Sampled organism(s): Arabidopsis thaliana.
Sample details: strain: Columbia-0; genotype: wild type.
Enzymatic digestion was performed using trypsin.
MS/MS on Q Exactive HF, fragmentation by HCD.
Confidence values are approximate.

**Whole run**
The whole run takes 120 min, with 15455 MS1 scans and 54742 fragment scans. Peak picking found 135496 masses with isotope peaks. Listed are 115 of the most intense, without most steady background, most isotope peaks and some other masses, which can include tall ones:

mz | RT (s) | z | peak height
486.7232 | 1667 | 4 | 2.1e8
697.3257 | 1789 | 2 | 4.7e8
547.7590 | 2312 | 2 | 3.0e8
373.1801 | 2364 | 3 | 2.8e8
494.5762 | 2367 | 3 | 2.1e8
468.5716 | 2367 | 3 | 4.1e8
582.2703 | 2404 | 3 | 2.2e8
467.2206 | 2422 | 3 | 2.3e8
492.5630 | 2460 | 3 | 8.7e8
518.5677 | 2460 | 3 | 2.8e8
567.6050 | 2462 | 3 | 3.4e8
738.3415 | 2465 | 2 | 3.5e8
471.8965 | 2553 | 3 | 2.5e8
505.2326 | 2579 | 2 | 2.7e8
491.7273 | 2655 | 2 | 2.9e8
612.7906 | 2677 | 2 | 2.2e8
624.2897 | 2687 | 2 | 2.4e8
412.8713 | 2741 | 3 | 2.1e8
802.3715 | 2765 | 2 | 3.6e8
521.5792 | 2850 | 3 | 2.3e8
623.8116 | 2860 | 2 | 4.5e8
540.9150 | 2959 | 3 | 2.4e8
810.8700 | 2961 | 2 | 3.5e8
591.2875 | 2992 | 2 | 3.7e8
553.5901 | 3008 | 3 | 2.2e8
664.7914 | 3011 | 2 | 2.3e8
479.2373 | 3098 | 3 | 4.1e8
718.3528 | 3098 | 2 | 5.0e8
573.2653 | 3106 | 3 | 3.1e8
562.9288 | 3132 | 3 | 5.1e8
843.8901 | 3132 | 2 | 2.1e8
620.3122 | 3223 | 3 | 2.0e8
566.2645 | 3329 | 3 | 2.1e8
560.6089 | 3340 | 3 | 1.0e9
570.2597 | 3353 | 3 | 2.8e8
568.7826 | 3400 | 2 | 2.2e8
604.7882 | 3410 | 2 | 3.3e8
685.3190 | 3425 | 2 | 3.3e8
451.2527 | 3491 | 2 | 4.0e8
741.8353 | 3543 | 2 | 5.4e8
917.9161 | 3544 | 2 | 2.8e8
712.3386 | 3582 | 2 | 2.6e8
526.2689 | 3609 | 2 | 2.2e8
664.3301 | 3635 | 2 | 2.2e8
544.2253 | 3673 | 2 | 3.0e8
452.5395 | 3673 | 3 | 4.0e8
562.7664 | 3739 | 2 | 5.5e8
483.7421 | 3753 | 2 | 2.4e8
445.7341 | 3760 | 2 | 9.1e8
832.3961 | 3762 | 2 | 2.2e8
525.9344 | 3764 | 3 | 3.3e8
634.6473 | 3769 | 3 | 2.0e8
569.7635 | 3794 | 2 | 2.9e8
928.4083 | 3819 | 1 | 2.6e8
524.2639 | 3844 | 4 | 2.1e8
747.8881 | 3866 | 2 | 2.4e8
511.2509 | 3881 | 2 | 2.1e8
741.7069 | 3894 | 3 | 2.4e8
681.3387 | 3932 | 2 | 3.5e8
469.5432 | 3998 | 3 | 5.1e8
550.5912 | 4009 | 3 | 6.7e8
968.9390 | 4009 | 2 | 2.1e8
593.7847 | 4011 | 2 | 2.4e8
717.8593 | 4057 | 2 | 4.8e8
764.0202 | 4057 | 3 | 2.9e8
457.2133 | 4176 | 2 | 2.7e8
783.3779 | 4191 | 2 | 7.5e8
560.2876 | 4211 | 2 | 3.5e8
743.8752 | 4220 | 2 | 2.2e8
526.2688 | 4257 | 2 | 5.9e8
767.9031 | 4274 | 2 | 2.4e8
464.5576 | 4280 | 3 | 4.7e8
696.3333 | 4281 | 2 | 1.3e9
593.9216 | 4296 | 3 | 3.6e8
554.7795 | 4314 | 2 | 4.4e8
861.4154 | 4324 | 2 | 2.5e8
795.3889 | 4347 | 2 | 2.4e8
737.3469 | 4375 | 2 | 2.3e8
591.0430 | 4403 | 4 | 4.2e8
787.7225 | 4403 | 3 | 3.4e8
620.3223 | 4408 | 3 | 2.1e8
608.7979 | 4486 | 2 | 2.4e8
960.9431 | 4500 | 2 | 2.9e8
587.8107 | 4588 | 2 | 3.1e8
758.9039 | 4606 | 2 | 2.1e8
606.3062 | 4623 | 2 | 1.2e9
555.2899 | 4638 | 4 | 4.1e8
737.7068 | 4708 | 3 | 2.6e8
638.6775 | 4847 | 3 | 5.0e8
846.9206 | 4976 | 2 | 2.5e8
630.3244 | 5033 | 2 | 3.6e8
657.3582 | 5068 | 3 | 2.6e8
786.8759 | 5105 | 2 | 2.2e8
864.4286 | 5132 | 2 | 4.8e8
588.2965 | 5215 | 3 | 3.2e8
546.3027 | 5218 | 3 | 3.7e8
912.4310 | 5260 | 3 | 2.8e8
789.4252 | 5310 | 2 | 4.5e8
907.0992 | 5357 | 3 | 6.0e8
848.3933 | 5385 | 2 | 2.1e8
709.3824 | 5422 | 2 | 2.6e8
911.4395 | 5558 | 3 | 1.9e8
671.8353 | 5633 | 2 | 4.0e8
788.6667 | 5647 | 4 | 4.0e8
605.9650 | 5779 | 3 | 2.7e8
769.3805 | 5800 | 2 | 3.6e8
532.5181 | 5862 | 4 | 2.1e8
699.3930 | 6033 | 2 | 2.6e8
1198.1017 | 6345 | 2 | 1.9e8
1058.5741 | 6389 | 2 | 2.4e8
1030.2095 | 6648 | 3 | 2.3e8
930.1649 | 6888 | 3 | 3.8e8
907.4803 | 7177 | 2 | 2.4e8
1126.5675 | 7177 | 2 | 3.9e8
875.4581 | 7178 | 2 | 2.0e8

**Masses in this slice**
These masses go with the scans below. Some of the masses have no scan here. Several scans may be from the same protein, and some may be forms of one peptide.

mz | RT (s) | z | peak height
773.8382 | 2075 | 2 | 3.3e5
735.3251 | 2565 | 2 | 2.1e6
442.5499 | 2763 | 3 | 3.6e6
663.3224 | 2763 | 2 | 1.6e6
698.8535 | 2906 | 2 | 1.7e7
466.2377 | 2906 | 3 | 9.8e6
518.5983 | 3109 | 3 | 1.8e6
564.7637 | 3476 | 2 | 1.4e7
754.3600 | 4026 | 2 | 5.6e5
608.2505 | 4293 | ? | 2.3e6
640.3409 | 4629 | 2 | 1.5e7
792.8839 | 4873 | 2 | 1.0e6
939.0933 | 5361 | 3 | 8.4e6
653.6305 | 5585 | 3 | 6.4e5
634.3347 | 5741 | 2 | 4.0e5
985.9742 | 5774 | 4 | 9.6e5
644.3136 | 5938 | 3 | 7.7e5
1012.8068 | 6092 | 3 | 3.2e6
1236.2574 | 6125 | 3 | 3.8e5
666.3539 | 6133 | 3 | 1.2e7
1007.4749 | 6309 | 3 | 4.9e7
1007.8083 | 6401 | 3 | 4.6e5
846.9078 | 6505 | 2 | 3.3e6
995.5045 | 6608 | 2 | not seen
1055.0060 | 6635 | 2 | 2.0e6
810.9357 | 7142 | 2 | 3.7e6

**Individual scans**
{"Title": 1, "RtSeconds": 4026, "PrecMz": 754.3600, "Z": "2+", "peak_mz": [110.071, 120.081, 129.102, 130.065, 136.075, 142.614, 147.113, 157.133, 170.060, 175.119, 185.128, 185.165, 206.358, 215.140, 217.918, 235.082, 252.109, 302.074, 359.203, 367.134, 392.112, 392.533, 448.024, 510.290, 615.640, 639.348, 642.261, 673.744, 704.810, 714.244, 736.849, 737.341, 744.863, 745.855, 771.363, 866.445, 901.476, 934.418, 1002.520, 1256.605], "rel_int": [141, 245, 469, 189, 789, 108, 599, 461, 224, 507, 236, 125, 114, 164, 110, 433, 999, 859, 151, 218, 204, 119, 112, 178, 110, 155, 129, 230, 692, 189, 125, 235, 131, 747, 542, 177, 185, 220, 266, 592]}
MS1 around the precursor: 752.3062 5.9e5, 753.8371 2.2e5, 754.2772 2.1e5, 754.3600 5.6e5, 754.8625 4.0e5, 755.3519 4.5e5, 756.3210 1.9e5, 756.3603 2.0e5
Putative peptide: NHDQFQVESYLK
Posterior probability: 0.75
Protein: Uncharacterized protein (At1g11320, A0A654E8W4), if the peptide is right
Interpreted peaks: 147.113 (y1), 510.290 (y4), 866.445 (y7), 1256.605 (y10), 252.109 (b2), 367.134 (b3), 642.261 (b5), 129.102 (y1-H2O), 235.082 (b2-NH3), 745.855 (parent-NH3^2), 110.071 (Imm-H), 120.081 (Imm-F), 136.075 (Imm-Y)

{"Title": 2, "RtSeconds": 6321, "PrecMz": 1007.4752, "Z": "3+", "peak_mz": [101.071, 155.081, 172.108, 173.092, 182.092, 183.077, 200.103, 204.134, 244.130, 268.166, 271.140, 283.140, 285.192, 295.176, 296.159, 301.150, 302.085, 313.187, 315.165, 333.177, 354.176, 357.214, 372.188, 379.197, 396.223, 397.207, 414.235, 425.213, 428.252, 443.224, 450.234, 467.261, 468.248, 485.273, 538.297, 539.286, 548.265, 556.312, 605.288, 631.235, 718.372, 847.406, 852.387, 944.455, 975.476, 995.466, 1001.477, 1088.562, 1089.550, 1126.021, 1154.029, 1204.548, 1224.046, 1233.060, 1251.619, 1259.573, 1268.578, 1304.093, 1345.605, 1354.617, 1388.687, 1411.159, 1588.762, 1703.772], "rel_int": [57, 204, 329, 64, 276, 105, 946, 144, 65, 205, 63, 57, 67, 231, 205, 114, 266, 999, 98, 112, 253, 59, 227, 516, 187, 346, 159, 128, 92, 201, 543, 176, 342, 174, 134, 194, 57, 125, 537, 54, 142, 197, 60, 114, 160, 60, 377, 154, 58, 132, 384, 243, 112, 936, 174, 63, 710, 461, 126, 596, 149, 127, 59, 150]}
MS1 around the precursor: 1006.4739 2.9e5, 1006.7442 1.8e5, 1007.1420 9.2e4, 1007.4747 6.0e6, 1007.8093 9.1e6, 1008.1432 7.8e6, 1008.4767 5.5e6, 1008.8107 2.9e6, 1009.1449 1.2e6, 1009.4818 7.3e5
Putative peptide: QAITAAGTGC(cam)MAALDAEHYLQEIGSQEGK
Posterior probability: 0.99
Protein: Thioredoxin reductase 2 (NTR2, Q39242)
Interpreted peaks: 204.134 (y2), 333.177 (y3), 548.265 (y5), 605.288 (y6), 718.372 (y7), 847.406 (y8), 975.476 (y9), 1088.562 (y10), 1251.619 (y11), 1388.687 (y12), 1588.762 (y14), 1703.772 (y15), 852.387 (y15^2), 944.455 (y17^2), 1154.029 (y21^2), 1233.060 (y23^2), 1268.578 (y24^2), 1304.093 (y25^2), 1354.617 (y26^2), 1411.159 (y27^2), 200.103 (b2), 313.187 (b3), 414.235 (b4), 485.273 (b5), 556.312 (b6), 1204.548 (b13), 315.165 (y3-H2O), 443.224 (y4-H2O), 1224.046 (y23-H2O^2), 1259.573 (y24-H2O^2), 1345.605 (y26-H2O^2), 182.092 (b2-H2O), 183.077 (b2-NH3), 295.176 (b3-H2O), 296.159 (b3-NH3), 396.223 (b4-H2O), 397.207 (b4-NH3), 467.261 (b5-H2O), 468.248 (b5-NH3), 538.297 (b6-H2O), 539.286 (b6-NH3), 101.071 (a1), 172.108 (a2), 285.192 (a3), 1001.477 (parent-H2O^3), 155.081 (int(TA-H2O)), 173.092 (int(TA)), 244.130 (int(TAA)), 301.150 (int(TAAG)), 357.214 (int(AITA))

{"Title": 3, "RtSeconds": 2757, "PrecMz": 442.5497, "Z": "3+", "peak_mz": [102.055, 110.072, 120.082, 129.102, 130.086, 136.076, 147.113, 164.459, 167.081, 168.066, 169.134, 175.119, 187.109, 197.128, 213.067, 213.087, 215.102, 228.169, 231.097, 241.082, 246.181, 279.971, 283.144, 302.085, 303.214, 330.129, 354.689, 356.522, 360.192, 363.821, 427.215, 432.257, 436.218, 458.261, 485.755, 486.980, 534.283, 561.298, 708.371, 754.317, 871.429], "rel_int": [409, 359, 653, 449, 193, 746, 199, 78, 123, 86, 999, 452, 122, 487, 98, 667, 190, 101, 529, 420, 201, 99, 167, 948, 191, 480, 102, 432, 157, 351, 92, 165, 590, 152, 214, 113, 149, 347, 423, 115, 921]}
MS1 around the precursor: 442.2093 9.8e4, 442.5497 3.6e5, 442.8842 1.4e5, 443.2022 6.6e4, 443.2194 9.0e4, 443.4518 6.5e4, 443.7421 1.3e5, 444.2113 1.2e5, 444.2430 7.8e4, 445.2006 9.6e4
Putative peptide: EEPVYFEEKR
Posterior probability: 0.99
Protein: Protein HEAT INTOLERANT 4 (HIT4, A2RVJ8)
Interpreted peaks: 175.119 (y1), 303.214 (y2), 432.257 (y3), 561.298 (y4), 708.371 (y5), 354.689 (y5^2), 871.429 (y6), 436.218 (y6^2), 485.755 (y7^2), 534.283 (y8^2), 356.522 (y8^3), 427.215 (y6-H2O^2), 241.082 (b2-H2O), 102.055 (a1), 231.097 (a2), 169.134 (int(PV-CO)), 197.128 (int(PV)), 360.192 (int(PVY)), 120.082 (Imm-F), 136.076 (Imm-Y)

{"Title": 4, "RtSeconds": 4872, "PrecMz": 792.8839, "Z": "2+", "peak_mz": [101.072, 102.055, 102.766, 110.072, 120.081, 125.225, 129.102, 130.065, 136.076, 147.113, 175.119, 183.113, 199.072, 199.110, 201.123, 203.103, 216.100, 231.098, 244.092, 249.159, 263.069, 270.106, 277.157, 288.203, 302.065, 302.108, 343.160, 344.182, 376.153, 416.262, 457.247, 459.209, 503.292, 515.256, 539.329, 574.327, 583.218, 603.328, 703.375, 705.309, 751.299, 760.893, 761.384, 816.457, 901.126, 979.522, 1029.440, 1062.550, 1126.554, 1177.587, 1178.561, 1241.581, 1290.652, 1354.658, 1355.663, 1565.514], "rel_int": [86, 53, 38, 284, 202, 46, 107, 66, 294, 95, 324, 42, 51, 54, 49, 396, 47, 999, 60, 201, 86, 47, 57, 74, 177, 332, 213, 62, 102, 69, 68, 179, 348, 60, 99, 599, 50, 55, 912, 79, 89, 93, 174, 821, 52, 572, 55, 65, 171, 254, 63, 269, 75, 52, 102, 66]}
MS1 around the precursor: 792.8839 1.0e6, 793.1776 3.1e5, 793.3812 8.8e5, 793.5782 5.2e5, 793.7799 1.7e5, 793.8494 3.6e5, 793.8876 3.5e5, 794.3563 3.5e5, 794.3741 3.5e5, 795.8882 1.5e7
Putative peptide: TELDM(ox)YLEASQIR
Posterior probability: 0.99
Protein: hypothetical protein (At3g07670, A0A384KCR9)
Interpreted peaks: 175.119 (y1), 288.203 (y2), 416.262 (y3), 503.292 (y4), 574.327 (y5), 703.375 (y6), 816.457 (y7), 979.522 (y8), 1126.554 (y9), 1241.581 (y10), 1354.658 (y11), 231.098 (b2), 344.182 (b3), 459.209 (b4), 1062.550 (y9-CH4SO), 1177.587 (y10-CH4SO), 705.309 (b6-CH4SO), 751.299 (b6-H2O), 203.103 (a2), 263.069 (int(DM(ox))), 376.153 (int(LDM(ox))), 101.072 (Imm-Q), 102.055 (Imm-E), 136.076 (Imm-Y)

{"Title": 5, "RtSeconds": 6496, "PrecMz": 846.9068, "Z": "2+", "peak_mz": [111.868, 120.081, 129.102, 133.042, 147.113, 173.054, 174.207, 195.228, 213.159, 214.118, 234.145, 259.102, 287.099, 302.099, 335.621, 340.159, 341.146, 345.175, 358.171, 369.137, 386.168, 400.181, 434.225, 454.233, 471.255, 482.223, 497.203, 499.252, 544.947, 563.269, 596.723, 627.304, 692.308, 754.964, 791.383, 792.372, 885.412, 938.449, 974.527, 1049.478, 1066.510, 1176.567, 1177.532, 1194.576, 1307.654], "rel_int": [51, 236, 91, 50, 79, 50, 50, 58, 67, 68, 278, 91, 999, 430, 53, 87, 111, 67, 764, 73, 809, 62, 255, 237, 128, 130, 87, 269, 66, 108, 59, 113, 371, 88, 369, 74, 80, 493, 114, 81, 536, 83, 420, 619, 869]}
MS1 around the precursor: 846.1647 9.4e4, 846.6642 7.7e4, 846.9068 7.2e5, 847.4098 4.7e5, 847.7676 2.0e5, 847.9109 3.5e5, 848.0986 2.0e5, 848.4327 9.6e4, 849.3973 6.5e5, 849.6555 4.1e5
Putative peptide: GDNVLQQFVEEAESK
Posterior probability: 0.99
Protein: CLP protease regulatory subunit CLPX2, mitochondrial (CLPX2, F4K7F6)
Interpreted peaks: 147.113 (y1), 234.145 (y2), 434.225 (y4), 563.269 (y5), 692.308 (y6), 791.383 (y7), 938.449 (y8), 1066.510 (y9), 1194.576 (y10), 1307.654 (y11), 173.054 (b2), 287.099 (b3), 386.168 (b4), 499.252 (b5), 627.304 (b6), 129.102 (y1-H2O), 345.175 (y3-H2O), 1049.478 (y9-NH3), 1176.567 (y10-H2O), 1177.532 (y10-NH3), 369.137 (b4-NH3), 482.223 (b5-NH3), 885.412 (b8-NH3), 259.102 (a3), 358.171 (a4), 471.255 (a5), 213.159 (int(VL)), 214.118 (int(NV)), 120.081 (Imm-F)

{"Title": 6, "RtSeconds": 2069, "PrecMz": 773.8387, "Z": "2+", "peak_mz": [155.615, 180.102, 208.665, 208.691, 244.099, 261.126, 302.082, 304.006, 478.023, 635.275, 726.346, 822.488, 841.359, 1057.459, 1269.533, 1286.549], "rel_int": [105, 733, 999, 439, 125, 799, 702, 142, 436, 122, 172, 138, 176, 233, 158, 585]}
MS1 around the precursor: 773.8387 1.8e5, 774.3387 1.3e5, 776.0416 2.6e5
Putative peptide: IM(ox)QTSEDSSVYDR
Posterior probability: 0.90
Protein: eIF-2-alpha kinase GCN2 (GCN2, Q9LX30)
Interpreted peaks: 726.346 (y6), 841.359 (y7), 1057.459 (y9), 1286.549 (y11), 261.126 (b2), 1269.533 (y11-NH3), 635.275 (y11-NH3^2)

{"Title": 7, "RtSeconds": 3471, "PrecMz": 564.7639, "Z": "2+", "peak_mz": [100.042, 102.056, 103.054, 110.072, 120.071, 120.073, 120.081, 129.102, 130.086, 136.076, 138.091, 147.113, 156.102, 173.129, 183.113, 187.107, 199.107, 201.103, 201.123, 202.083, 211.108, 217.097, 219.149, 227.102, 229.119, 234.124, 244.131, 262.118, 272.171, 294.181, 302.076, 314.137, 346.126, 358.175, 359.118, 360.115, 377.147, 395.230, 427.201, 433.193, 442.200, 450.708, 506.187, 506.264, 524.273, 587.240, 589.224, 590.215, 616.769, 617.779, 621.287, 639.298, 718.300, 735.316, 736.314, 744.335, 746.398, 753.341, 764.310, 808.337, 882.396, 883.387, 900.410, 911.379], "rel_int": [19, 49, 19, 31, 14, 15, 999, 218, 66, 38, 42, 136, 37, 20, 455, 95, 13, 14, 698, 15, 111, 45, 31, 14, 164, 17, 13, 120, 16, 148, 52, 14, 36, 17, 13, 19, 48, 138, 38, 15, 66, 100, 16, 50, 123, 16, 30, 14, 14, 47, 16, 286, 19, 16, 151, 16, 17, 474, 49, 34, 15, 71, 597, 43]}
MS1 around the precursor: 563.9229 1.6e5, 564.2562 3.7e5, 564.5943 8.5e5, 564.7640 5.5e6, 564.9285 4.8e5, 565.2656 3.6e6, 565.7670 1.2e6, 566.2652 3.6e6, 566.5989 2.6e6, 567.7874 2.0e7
Putative peptide: EVFNDETFK
Posterior probability: 0.99
Protein: hypothetical protein (At3g07670, A0A384KCR9)
Interpreted peaks: 147.113 (y1), 294.181 (y2), 395.230 (y3), 524.273 (y4), 639.298 (y5), 753.341 (y6), 900.410 (y7), 450.708 (y7^2), 229.119 (b2), 129.102 (y1-H2O), 130.086 (y1-NH3), 506.264 (y4-H2O), 621.287 (y5-H2O), 736.314 (y6-NH3), 882.396 (y7-H2O), 883.387 (y7-NH3), 442.200 (y7-NH3^2), 211.108 (b2-H2O), 358.175 (b3-H2O), 587.240 (b5-H2O), 102.056 (a1), 201.123 (a2), 234.124 (int(FN-CO)), 262.118 (int(FN)), 346.126 (int(DET)), 359.118 (int(NDE)), 377.147 (int(FND)), 506.187 (int(FNDE)), 120.081 (Imm-F)

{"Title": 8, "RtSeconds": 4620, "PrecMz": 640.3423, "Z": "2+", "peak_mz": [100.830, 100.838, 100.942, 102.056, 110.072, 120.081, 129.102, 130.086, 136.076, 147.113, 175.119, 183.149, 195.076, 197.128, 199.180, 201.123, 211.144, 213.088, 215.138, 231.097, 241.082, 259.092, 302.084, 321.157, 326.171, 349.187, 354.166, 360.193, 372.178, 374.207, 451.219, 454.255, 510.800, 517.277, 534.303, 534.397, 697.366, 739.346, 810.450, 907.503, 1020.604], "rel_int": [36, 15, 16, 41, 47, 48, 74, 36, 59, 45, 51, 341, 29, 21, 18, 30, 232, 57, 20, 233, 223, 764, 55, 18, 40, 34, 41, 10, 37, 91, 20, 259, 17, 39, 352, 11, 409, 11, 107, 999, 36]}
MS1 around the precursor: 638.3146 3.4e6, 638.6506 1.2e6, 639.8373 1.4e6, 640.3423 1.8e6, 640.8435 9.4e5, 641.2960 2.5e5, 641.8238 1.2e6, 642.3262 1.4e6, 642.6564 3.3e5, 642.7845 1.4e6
Putative peptide: EEIPIYPVYR as its M+1 isotope
Posterior probability: 0.99
Protein: Protease Do-like 7 (DEGP7, Q8RY22)
Interpreted peaks: 175.119 (y1), 534.303 (y4), 697.366 (y5), 349.187 (y5^2), 810.450 (y6), 907.503 (y7), 454.255 (y7^2), 510.800 (y8^2), 259.092 (b2), 372.178 (b3), 321.157 (y2-NH3), 517.277 (y4-NH3), 241.082 (b2-H2O), 354.166 (b3-H2O), 451.219 (b4-H2O), 102.056 (a1), 231.097 (a2), 183.149 (int(IP-CO)), 197.128 (int(PV)), 211.144 (int(IP)), 360.193 (int(YPV)), 374.207 (int(PIY)), 136.076 (Imm-Y)

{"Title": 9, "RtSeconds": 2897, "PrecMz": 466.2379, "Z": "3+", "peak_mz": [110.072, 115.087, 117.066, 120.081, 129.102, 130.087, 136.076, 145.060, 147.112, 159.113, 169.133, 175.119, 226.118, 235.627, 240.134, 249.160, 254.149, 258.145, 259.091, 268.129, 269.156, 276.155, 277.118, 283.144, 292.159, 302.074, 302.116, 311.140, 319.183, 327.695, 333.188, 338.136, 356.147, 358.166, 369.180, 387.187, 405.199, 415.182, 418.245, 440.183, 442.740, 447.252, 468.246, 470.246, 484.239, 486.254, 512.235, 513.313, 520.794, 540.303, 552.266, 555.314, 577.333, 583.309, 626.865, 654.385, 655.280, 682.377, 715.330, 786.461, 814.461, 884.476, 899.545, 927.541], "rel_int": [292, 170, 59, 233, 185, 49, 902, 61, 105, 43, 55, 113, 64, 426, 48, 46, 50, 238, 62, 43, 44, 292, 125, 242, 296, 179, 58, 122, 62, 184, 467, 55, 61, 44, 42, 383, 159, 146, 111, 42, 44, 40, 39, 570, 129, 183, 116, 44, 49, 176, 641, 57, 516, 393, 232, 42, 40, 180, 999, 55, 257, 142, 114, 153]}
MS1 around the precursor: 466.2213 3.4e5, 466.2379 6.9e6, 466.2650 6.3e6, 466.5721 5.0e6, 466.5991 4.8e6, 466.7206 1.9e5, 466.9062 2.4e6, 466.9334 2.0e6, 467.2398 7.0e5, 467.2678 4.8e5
Putative peptide: VKEEPVYFEEK
Posterior probability: 0.99
Protein: Protein HEAT INTOLERANT 4 (HIT4, A2RVJ8)
Interpreted peaks: 147.112 (y1), 276.155 (y2), 405.199 (y3), 552.266 (y4), 715.330 (y5), 358.166 (y5^2), 486.254 (b4), 583.309 (b5), 292.159 (b5^2), 682.377 (b6), 129.102 (y1-H2O), 130.087 (y1-NH3), 258.145 (y2-H2O), 387.187 (y3-H2O), 512.235 (y8-NH3^2), 468.246 (b4-H2O), 555.314 (a5), 654.385 (a6), 259.091 (int(EE)), 277.118 (int(FE)), 283.144 (int(YF-CO)), 311.140 (int(YF)), 338.136 (int(EEP-H2O)), 356.147 (int(EEP)), 440.183 (int(YFE)), 484.239 (int(KEEP)), 120.081 (Imm-F), 136.076 (Imm-Y)
Probably co-isolated: GSVLRPGFIHGTR/3 at m/z 466.26, with 145.060 (b2), 175.119 (y1), 333.188 (y3), 470.246 (y4), 513.313 (b5), 814.461 (b8), 884.476 (y8), 927.541 (b9)

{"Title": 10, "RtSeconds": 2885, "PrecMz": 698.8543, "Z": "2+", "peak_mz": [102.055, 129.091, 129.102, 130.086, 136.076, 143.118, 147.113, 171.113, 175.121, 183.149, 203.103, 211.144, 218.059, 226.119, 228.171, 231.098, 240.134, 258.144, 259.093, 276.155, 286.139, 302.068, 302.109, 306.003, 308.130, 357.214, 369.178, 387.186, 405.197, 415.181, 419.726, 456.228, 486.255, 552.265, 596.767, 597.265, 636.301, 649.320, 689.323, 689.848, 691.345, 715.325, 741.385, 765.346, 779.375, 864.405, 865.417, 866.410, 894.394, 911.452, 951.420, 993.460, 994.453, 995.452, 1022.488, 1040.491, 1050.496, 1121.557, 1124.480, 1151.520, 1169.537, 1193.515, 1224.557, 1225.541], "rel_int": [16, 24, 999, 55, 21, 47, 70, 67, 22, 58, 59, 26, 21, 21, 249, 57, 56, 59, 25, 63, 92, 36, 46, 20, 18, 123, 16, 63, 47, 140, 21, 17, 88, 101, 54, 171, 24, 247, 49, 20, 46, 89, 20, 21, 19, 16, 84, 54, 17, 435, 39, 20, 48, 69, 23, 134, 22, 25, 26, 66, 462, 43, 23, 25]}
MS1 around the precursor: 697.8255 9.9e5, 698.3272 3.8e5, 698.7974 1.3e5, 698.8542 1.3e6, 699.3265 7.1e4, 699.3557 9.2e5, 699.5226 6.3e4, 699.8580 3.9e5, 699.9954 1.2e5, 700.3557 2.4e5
Same neutral mass as scan 9, in a different charge state and at about the same time. Shared peaks include that scan's b4, y1, y2, y3, y4 and y5.
Putative peptide: VKEEPVYFEEK
Posterior probability: 0.99
Protein: Protein HEAT INTOLERANT 4 (HIT4, A2RVJ8)
Interpreted peaks: 147.113 (y1), 276.155 (y2), 405.197 (y3), 552.265 (y4), 715.325 (y5), 911.452 (y7), 456.228 (y7^2), 1040.491 (y8), 1169.537 (y9), 649.320 (y10^2), 228.171 (b2), 357.214 (b3), 486.255 (b4), 1121.557 (b9), 129.102 (y1-H2O), 130.086 (y1-NH3), 258.144 (y2-H2O), 387.186 (y3-H2O), 1022.488 (y8-H2O), 1151.520 (y9-H2O), 211.144 (b2-NH3), 689.848 (parent-H2O^2), 231.098 (int(EE-CO)), 259.093 (int(EE)), 636.301 (int(PVYFE)), 765.346 (int(PVYFEE)), 102.055 (Imm-E), 136.076 (Imm-Y)

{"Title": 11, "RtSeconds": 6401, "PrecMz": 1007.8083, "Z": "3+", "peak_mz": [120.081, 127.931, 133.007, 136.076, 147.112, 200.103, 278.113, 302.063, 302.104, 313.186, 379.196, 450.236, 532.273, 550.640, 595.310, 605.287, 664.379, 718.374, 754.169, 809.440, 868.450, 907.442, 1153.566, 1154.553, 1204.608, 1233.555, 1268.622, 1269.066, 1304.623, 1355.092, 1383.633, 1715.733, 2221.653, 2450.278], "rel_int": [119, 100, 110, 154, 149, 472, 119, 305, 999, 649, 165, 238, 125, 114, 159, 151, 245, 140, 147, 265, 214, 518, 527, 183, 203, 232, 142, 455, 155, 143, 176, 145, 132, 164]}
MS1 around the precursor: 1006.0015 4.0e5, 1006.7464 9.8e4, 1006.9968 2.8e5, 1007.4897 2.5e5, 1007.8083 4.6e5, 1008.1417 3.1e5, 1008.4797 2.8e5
Relative to scan 2, this peptide measures about 1.00 Da heavier. Recurring here: that scan's b2, b3, y6 and y7. Shifted by that mass, divided by the ion's charge: scan 2's y23^2 to 1233.555, y24^2 to 1269.066, y26^2 to 1355.092.
Putative peptide: QAITAAGTGC(cam)MAALDAEHYLQ(deam)EIGSQEGK
Posterior probability: 0.65
Next best: QAITAAGTGC(cam)MAALDAEHYLQEIGSQEGK as its M+1 isotope (confidence 0.10)
Protein: Thioredoxin reductase 2 (NTR2, Q39242), if the peptide is right
Interpreted peaks (top candidate): 147.112 (y1), 605.287 (y6), 718.374 (y7), 1233.555 (y23^2), 1269.066 (y24^2), 1355.092 (y26^2), 200.103 (b2), 313.186 (b3), 595.310 (b7-H2O), 136.076 (Imm-Y)

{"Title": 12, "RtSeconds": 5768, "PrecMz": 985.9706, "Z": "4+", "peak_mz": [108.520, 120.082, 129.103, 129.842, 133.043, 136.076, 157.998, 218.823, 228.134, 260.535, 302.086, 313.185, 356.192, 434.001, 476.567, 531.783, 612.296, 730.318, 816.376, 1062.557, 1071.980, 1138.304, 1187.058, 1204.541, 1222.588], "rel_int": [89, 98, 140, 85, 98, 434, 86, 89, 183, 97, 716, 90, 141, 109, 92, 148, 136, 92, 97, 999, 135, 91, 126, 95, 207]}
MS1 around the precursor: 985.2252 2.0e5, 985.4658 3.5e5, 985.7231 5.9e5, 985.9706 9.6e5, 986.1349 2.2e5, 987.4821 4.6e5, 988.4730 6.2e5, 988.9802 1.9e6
Putative peptide: VQQLC(cam)DAAN(deam)QEVDEADKVQIANYLC(cam)PGNYAVSGGLK as its M+2 isotope
Posterior probability: 0.35
Next best: VQQLC(cam)DAANQ(deam)EVDEADKVQIANYLC(cam)PGNYAVSGGLK as its M+2 isotope (confidence 0.10); VQQLC(cam)DAANQEVDEADKVQ(deam)IANYLC(cam)PGNYAVSGGLK as its M+2 isotope (confidence 0.05); VQQLC(cam)DAANQEVDEADKVQIAN(deam)YLC(cam)PGNYAVSGGLK as its M+2 isotope (confidence 0.05)
Protein: EMBRYO DEFECTIVE 3147 (EMB3147, Q8RU07), if the peptide is right
Interpreted peaks (top candidate): 1062.557 (y11), 531.783 (y11^2), 1222.588 (y12), 228.134 (b2), 356.192 (b3), 1071.980 (b19^2), 129.103 (y1-H2O), 313.185 (int(QIA)), 133.043 (Imm-C(cam)), 136.076 (Imm-Y)

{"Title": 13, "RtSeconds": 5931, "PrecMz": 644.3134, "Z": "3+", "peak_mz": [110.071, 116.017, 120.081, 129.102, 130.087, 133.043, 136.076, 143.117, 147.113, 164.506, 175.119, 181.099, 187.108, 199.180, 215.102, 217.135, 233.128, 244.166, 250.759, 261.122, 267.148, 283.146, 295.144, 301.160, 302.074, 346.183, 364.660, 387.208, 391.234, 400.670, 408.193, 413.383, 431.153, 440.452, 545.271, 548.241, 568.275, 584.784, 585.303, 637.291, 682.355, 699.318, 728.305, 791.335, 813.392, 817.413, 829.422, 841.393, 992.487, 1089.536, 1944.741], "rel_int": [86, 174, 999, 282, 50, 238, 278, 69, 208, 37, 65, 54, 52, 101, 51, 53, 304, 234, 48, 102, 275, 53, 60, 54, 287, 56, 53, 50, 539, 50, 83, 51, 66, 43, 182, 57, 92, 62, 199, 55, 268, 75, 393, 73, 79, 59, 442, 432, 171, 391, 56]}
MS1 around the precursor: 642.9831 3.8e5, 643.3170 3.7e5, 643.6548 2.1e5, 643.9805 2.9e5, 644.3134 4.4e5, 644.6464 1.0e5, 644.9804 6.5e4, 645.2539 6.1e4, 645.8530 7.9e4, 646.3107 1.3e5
Putative peptide: KFEYC(cam)LPYFYQPFK as its M+1 isotope
Posterior probability: 0.99
Protein: Protein HEAT INTOLERANT 4 (HIT4, A2RVJ8)
Interpreted peaks: 147.113 (y1), 391.234 (y3), 682.355 (y5), 829.422 (y6), 992.487 (y7), 1089.536 (y8), 545.271 (y8^2), 568.275 (b4), 728.305 (b5), 364.660 (b5^2), 841.393 (b6), 129.102 (y1-H2O), 130.087 (y1-NH3), 813.392 (a6), 233.128 (int(PY-CO)), 261.122 (int(PY)), 408.193 (int(PYF)), 120.081 (Imm-F), 133.043 (Imm-C(cam)), 136.076 (Imm-Y)

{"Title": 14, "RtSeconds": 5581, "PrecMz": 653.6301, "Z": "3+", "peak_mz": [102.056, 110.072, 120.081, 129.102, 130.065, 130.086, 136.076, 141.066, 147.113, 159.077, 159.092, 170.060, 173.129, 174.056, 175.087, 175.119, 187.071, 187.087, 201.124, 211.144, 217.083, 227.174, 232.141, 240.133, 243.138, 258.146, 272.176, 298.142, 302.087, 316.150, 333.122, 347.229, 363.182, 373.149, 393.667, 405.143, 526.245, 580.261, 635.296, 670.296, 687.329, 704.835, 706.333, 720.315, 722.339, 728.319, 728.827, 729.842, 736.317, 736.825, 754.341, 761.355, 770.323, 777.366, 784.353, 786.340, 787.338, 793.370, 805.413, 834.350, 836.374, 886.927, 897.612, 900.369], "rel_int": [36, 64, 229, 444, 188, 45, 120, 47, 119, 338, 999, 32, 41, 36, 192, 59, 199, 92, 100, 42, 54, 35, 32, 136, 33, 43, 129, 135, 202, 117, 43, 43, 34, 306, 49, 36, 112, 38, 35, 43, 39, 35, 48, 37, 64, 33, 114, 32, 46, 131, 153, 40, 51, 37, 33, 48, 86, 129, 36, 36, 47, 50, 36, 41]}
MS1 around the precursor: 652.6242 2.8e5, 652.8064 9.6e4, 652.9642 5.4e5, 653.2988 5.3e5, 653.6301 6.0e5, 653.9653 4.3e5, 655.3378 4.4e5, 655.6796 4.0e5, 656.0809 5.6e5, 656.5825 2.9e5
Putative peptide: no confident match

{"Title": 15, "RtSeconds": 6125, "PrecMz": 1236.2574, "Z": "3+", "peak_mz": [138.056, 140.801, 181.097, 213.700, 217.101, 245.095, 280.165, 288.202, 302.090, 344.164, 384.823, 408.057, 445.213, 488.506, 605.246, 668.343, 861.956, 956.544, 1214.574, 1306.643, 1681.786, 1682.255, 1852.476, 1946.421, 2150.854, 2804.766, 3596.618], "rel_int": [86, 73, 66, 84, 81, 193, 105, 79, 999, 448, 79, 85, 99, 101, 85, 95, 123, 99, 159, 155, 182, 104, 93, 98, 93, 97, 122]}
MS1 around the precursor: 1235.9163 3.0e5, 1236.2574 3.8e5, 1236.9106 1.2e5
Putative peptide: M(ox)PVTC(cam)FNDIEAAC(cam)Q(deam)TLDKGSYSDENLNLTILR as its M+1 isotope
Posterior probability: 0.20
Next best: M(ox)PVTC(cam)FNDIEAAC(cam)QTLDKGSYSDENLNLTILR as its M+2 isotope (confidence 0.15); M(ox)PVTC(cam)FN(deam)DIEAAC(cam)QTLDKGSYSDENLNLTILR as its M+1 isotope (confidence 0.15)
Protein: Protease Do-like 7 (DEGP7, Q8RY22), if the peptide is right
Interpreted peaks (top candidate): 288.202 (y2), 861.956 (y15^2), 1306.643 (y23^2), 1681.786 (y29^2), 245.095 (b2), 344.164 (b3), 445.213 (b4), 605.246 (b5), 181.097 (b2-CH4SO), 280.165 (b3-CH4SO), 217.101 (a2), 1214.574 (parent-CH4SO^3)

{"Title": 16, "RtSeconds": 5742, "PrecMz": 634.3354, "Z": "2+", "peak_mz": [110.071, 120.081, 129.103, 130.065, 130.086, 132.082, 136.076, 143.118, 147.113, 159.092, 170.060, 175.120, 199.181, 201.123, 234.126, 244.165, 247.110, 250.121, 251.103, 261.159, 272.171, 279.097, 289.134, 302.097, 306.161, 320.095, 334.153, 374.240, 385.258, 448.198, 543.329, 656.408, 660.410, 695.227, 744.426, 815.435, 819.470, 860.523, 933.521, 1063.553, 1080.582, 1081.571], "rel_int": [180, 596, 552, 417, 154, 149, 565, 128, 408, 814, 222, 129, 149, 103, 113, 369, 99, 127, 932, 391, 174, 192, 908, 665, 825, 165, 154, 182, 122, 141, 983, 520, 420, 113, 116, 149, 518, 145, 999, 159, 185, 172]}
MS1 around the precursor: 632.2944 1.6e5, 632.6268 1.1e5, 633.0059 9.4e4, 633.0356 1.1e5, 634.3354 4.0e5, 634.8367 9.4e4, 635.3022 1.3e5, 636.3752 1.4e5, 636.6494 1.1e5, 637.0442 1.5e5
Putative peptide: WFNYISALPR as its M+1 isotope
Posterior probability: 0.99
Protein: hypothetical protein (At3g07670, A0A384KCR9)
Interpreted peaks: 175.120 (y1), 272.171 (y2), 385.258 (y3), 543.329 (y5), 656.408 (y6), 819.470 (y7), 933.521 (y8), 1080.582 (y9), 334.153 (b2), 448.198 (b3), 1063.553 (y9-NH3), 306.161 (a2), 201.123 (int(IS)), 120.081 (Imm-F), 136.076 (Imm-Y), 159.092 (Imm-W)

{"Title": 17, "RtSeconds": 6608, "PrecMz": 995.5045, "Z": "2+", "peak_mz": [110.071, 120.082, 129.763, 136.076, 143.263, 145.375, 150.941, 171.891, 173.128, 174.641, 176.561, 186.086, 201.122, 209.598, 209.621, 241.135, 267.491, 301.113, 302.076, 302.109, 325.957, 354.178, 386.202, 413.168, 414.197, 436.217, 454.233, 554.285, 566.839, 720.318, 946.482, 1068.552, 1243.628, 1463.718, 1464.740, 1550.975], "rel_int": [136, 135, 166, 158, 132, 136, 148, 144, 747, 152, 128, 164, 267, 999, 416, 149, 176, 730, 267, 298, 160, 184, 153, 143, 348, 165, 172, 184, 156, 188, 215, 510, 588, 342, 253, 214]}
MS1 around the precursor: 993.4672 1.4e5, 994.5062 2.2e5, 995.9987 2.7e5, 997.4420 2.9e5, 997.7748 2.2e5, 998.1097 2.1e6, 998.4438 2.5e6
Putative peptide: ANDILGYDLLDIC(cam)VNGPK
Posterior probability: 0.90
Protein: EMBRYO DEFECTIVE 3147 (EMB3147, Q8RU07)
Interpreted peaks: 1243.628 (y11), 1463.718 (y13), 186.086 (b2), 301.113 (b3), 414.197 (b4), 386.202 (a4), 136.076 (Imm-Y)

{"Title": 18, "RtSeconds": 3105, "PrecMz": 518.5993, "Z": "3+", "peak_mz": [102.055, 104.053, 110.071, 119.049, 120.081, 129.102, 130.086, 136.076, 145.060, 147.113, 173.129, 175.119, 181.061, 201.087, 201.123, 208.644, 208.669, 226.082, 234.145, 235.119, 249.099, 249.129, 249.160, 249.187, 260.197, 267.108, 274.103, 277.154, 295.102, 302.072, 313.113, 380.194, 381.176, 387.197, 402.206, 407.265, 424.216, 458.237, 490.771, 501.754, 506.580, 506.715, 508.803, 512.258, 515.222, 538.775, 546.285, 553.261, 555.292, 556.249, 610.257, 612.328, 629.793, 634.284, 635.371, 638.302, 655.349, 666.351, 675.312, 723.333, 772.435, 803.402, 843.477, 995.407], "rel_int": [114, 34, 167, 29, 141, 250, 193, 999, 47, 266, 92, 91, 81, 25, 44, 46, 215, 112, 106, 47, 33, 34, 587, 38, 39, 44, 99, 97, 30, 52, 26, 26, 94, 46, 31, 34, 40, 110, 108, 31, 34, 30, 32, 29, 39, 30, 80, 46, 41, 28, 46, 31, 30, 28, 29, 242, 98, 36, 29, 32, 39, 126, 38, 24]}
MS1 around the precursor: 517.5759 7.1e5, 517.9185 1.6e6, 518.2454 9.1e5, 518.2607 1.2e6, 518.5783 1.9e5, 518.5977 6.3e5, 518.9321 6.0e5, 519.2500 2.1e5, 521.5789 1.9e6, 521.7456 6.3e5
Putative peptide: ENSIEHAHEVFLK as its M+1 isotope
Posterior probability: 0.99
Protein: Pentatricopeptide repeat-containing protein At3g22670, mitochondrial (At3g22670, Q9LUJ4)
Interpreted peaks: 147.113 (y1), 260.197 (y2), 407.265 (y3), 635.371 (y5), 772.435 (y6), 843.477 (y7), 490.771 (y8^2), 555.292 (y9^2), 655.349 (y11^2), 129.102 (y1-H2O), 130.086 (y1-NH3), 546.285 (y9-H2O^2), 226.082 (b2-H2O), 313.113 (b3-H2O), 515.222 (b9-H2O^2), 102.055 (a1), 512.258 (parent-H2O^3), 380.194 (int(IEH)), 110.071 (Imm-H), 120.081 (Imm-F)

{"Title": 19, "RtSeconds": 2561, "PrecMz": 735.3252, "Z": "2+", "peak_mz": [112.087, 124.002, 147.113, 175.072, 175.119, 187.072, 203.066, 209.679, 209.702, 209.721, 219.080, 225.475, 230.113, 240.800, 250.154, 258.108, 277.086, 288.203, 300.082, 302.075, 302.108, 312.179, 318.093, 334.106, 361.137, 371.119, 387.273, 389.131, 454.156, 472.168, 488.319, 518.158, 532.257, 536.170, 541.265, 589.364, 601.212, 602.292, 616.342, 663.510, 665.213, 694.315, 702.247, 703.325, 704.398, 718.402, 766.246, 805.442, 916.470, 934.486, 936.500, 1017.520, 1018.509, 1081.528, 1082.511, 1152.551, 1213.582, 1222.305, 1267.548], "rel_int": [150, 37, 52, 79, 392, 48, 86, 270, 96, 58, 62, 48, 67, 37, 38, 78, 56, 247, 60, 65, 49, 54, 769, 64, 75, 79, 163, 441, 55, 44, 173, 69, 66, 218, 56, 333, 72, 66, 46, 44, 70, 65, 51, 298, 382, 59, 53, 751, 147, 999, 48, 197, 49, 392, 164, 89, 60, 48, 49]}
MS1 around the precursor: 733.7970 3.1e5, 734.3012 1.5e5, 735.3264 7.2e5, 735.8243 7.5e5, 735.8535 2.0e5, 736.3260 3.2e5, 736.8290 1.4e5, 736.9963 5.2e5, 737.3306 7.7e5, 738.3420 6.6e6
Putative peptide: SDDAM(ox)ETDTTVLR
Posterior probability: 0.99
Protein: Protease Do-like 7 (DEGP7, Q8RY22)
Interpreted peaks: 175.119 (y1), 288.203 (y2), 387.273 (y3), 488.319 (y4), 589.364 (y5), 704.398 (y6), 805.442 (y7), 934.486 (y8), 1081.528 (y9), 541.265 (y9^2), 1152.551 (y10), 203.066 (b2), 318.093 (b3), 389.131 (b4), 536.170 (b5), 665.213 (b6), 766.246 (b7), 916.470 (y8-H2O), 1017.520 (y9-CH4SO), 532.257 (y9-H2O^2), 300.082 (b3-H2O), 371.119 (b4-H2O), 472.168 (b5-CH4SO), 518.158 (b5-H2O), 601.212 (b6-CH4SO), 175.072 (a2), 361.137 (a4), 703.325 (parent-CH4SO^2), 187.072 (int(DA)), 219.080 (int(AM(ox))), 277.086 (int(M(ox)E)), 334.106 (int(DAM(ox))), 112.087 (Imm-R-NH3)

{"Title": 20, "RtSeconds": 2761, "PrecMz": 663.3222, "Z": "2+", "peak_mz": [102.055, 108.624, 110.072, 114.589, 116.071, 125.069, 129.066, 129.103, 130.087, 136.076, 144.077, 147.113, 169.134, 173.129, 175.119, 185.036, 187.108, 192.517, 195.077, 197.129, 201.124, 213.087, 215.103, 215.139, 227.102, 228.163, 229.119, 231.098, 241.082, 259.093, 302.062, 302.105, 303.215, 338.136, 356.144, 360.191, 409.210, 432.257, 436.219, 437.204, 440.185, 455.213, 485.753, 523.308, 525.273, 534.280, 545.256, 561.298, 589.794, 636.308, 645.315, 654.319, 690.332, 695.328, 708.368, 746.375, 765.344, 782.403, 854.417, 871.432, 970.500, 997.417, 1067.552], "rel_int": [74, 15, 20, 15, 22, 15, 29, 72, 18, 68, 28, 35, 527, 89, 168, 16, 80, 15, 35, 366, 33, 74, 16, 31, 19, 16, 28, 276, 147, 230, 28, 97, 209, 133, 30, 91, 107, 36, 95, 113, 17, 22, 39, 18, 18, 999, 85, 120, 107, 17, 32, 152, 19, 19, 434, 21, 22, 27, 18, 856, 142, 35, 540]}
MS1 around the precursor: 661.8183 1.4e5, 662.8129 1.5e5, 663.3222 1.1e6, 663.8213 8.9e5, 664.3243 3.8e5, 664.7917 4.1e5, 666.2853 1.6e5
The same neutral mass as scan 3, at another charge and at about the same time. Shared peaks include scan 3's y2, y3, y4, y5, y6, y6^2, y7^2 and y8^2.
Putative peptide: EEPVYFEEKR
Posterior probability: 0.99
Protein: Protein HEAT INTOLERANT 4 (HIT4, A2RVJ8)
Interpreted peaks: 175.119 (y1), 303.215 (y2), 432.257 (y3), 561.298 (y4), 708.368 (y5), 871.432 (y6), 436.219 (y6^2), 970.500 (y7), 485.753 (y7^2), 1067.552 (y8), 534.280 (y8^2), 259.093 (b2), 356.144 (b3), 455.213 (b4), 765.344 (b6), 525.273 (y8-H2O^2), 589.794 (y9-H2O^2), 241.082 (b2-H2O), 338.136 (b3-H2O), 437.204 (b4-H2O), 102.055 (a1), 231.098 (a2), 654.319 (parent-H2O^2), 169.134 (int(PV-CO)), 197.129 (int(PV)), 227.102 (int(EP)), 360.191 (int(PVY)), 440.185 (int(YFE)), 136.076 (Imm-Y)

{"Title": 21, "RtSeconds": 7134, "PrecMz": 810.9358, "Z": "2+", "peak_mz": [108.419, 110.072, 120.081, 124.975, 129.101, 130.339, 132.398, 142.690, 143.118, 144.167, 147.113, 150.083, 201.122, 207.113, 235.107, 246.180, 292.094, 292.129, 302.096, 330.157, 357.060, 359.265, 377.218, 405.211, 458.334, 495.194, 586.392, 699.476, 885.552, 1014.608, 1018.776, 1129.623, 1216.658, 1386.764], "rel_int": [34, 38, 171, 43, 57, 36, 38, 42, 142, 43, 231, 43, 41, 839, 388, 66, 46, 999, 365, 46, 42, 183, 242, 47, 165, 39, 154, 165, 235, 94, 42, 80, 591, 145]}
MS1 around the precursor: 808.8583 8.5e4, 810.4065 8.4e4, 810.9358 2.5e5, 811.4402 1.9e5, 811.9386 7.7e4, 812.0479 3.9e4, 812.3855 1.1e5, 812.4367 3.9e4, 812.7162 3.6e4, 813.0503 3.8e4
Putative peptide: SFGLSDEWIQVLVK
Posterior probability: 0.99
Protein: Protease Do-like 7 (DEGP7, Q8RY22)
Interpreted peaks: 147.113 (y1), 246.180 (y2), 359.265 (y3), 458.334 (y4), 586.392 (y5), 699.476 (y6), 885.552 (y7), 1129.623 (y9), 1216.658 (y10), 1386.764 (y12), 235.107 (b2), 292.129 (b3), 405.211 (b4), 129.101 (y1-H2O), 207.113 (a2), 377.218 (a4), 201.122 (int(LS)), 120.081 (Imm-F)

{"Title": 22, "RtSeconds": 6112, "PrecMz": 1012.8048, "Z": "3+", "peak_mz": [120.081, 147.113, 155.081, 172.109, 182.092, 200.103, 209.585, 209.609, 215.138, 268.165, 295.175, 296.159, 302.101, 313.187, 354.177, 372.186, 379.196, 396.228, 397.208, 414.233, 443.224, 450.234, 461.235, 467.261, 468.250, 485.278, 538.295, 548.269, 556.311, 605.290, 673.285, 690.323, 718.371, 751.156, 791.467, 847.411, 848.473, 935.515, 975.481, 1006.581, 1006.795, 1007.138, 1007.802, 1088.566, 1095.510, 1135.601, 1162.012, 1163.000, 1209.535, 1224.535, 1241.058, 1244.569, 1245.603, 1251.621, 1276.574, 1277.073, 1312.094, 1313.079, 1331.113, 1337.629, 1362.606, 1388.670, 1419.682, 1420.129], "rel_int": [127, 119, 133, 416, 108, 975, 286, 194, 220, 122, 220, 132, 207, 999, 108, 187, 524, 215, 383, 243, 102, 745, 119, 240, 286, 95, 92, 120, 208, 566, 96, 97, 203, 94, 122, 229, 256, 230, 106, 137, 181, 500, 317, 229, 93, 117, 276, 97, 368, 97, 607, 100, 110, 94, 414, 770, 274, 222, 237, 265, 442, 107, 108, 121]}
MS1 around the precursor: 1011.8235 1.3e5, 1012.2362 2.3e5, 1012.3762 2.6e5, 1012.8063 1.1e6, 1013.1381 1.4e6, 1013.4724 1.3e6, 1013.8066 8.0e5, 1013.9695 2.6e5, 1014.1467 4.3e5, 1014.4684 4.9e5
Compared with scan 2, this peptide measures about 15.99 Da heavier. Shared peaks include scan 2's y5, y6, y7, y8, y9, y10, y11 and y12. Moved by the same mass, divided by the ion's charge: that scan's y21^2 to 1162.012, y23^2 to 1241.058, y24^2 to 1276.574, y25^2 to 1312.094, y26^2 to 1362.606.
Putative peptide: QAITAAGTGC(cam)M(ox)AALDAEHYLQEIGSQEGK
Posterior probability: 0.99
Protein: Thioredoxin reductase 2 (NTR2, Q39242)
Interpreted peaks: 147.113 (y1), 461.235 (y4), 548.269 (y5), 605.290 (y6), 718.371 (y7), 847.411 (y8), 975.481 (y9), 1088.566 (y10), 1251.621 (y11), 1388.670 (y12), 1162.012 (y21^2), 1241.058 (y23^2), 1276.574 (y24^2), 1312.094 (y25^2), 1362.606 (y26^2), 200.103 (b2), 313.187 (b3), 414.233 (b4), 485.278 (b5), 556.311 (b6), 1095.510 (b21^2), 443.224 (y4-H2O), 1244.569 (y24-CH4SO^2), 182.092 (b2-H2O), 295.175 (b3-H2O), 296.159 (b3-NH3), 396.228 (b4-H2O), 397.208 (b4-NH3), 467.261 (b5-H2O), 468.250 (b5-NH3), 538.295 (b6-H2O), 172.109 (a2), 1006.795 (parent-H2O^3), 1007.138 (parent-NH3^3), 215.138 (int(IT)), 1277.073 (y24^2+i)

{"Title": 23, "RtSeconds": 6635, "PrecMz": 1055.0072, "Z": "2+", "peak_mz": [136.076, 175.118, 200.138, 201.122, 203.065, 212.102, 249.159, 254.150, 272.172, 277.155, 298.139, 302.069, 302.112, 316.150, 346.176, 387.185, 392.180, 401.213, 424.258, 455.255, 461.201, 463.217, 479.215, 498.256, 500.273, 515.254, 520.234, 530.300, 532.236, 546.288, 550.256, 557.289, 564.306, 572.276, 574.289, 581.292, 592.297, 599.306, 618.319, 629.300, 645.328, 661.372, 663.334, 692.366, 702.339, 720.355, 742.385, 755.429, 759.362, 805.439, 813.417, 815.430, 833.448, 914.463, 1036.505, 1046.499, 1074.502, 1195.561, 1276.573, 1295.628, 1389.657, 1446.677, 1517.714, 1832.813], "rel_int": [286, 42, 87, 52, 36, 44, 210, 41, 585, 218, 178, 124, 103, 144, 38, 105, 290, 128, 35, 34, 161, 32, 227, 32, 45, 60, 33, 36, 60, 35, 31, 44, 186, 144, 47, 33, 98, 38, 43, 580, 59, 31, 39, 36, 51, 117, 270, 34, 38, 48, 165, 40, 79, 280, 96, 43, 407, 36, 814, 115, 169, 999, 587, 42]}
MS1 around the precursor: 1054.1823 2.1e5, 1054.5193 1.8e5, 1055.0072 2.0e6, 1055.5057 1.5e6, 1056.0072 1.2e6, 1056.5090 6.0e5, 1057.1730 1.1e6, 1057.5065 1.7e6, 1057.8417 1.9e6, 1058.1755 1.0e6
Putative peptide: no reliable match

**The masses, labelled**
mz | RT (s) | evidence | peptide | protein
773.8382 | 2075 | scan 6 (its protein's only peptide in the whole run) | IM(ox)QTSEDSSVYDR | GCN2 (rests on one peptide)
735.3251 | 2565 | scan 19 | SDDAM(ox)ETDTTVLR | DEGP7
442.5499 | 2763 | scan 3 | EEPVYFEEKR | HIT4
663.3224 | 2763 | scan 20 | EEPVYFEEKR | HIT4
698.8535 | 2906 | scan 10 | VKEEPVYFEEK | HIT4
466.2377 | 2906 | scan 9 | VKEEPVYFEEK | HIT4
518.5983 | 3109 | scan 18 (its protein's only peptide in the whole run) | ENSIEHAHEVFLK as its M+1 isotope | At3g22670 (rests on one peptide)
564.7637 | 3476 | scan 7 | EVFNDETFK | hypothetical protein (A0A384KCR9)
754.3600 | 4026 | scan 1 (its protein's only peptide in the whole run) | NHDQFQVESYLK (uncertain) | Uncharacterized protein (A0A654E8W4), if the peptide is right (rests on one peptide)
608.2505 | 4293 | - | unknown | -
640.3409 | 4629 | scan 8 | EEIPIYPVYR as its M+1 isotope | DEGP7
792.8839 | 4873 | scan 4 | TELDM(ox)YLEASQIR | hypothetical protein (A0A384KCR9)
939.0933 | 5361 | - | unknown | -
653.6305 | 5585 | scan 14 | unknown | -
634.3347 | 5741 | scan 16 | WFNYISALPR as its M+1 isotope | hypothetical protein (A0A384KCR9)
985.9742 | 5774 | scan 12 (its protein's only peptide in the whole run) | VQQLC(cam)DAAN(deam)QEVDEADKVQIANYLC(cam)PGNYAVSGGLK as its M+2 isotope (only a guess) | EMBRYO DEFECTIVE 3147 (Q8RU07), if the peptide is right (rests on one peptide)
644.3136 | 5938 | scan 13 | KFEYC(cam)LPYFYQPFK as its M+1 isotope | HIT4
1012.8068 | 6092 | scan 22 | QAITAAGTGC(cam)M(ox)AALDAEHYLQEIGSQEGK | NTR2
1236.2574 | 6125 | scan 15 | M(ox)PVTC(cam)FNDIEAAC(cam)Q(deam)TLDKGSYSDENLNLTILR as its M+1 isotope (only a guess) | DEGP7, if the peptide is right
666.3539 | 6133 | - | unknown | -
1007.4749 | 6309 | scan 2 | QAITAAGTGC(cam)MAALDAEHYLQEIGSQEGK | NTR2
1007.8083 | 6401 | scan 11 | QAITAAGTGC(cam)MAALDAEHYLQ(deam)EIGSQEGK (uncertain) | NTR2, if the peptide is right
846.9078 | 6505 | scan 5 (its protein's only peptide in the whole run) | GDNVLQQFVEEAESK | CLPX2 (rests on one peptide)
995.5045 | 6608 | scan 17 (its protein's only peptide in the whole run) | ANDILGYDLLDIC(cam)VNGPK | EMBRYO DEFECTIVE 3147 (Q8RU07) (rests on one peptide)
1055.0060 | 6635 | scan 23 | unknown | -
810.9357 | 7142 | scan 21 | SFGLSDEWIQVLVK | DEGP7

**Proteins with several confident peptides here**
- Scans 3, 9, 10, 13 and 20: 3 peptides of Protein HEAT INTOLERANT 4 (HIT4, A2RVJ8). These scans cover residues 134-145 and 294-307 of its 434 residues.
- Scans 4, 7 and 16: 3 peptides of hypothetical protein (At3g07670, A0A384KCR9). These scans cover residues 166-175, 186-198 and 230-238 of its 504 residues.
- Scans 8, 19 and 21: 3 peptides of Protease Do-like 7 (DEGP7, Q8RY22). These scans cover residues 108-117, 586-598 and 872-885 of its 1097 residues. Scan 15 may belong here too.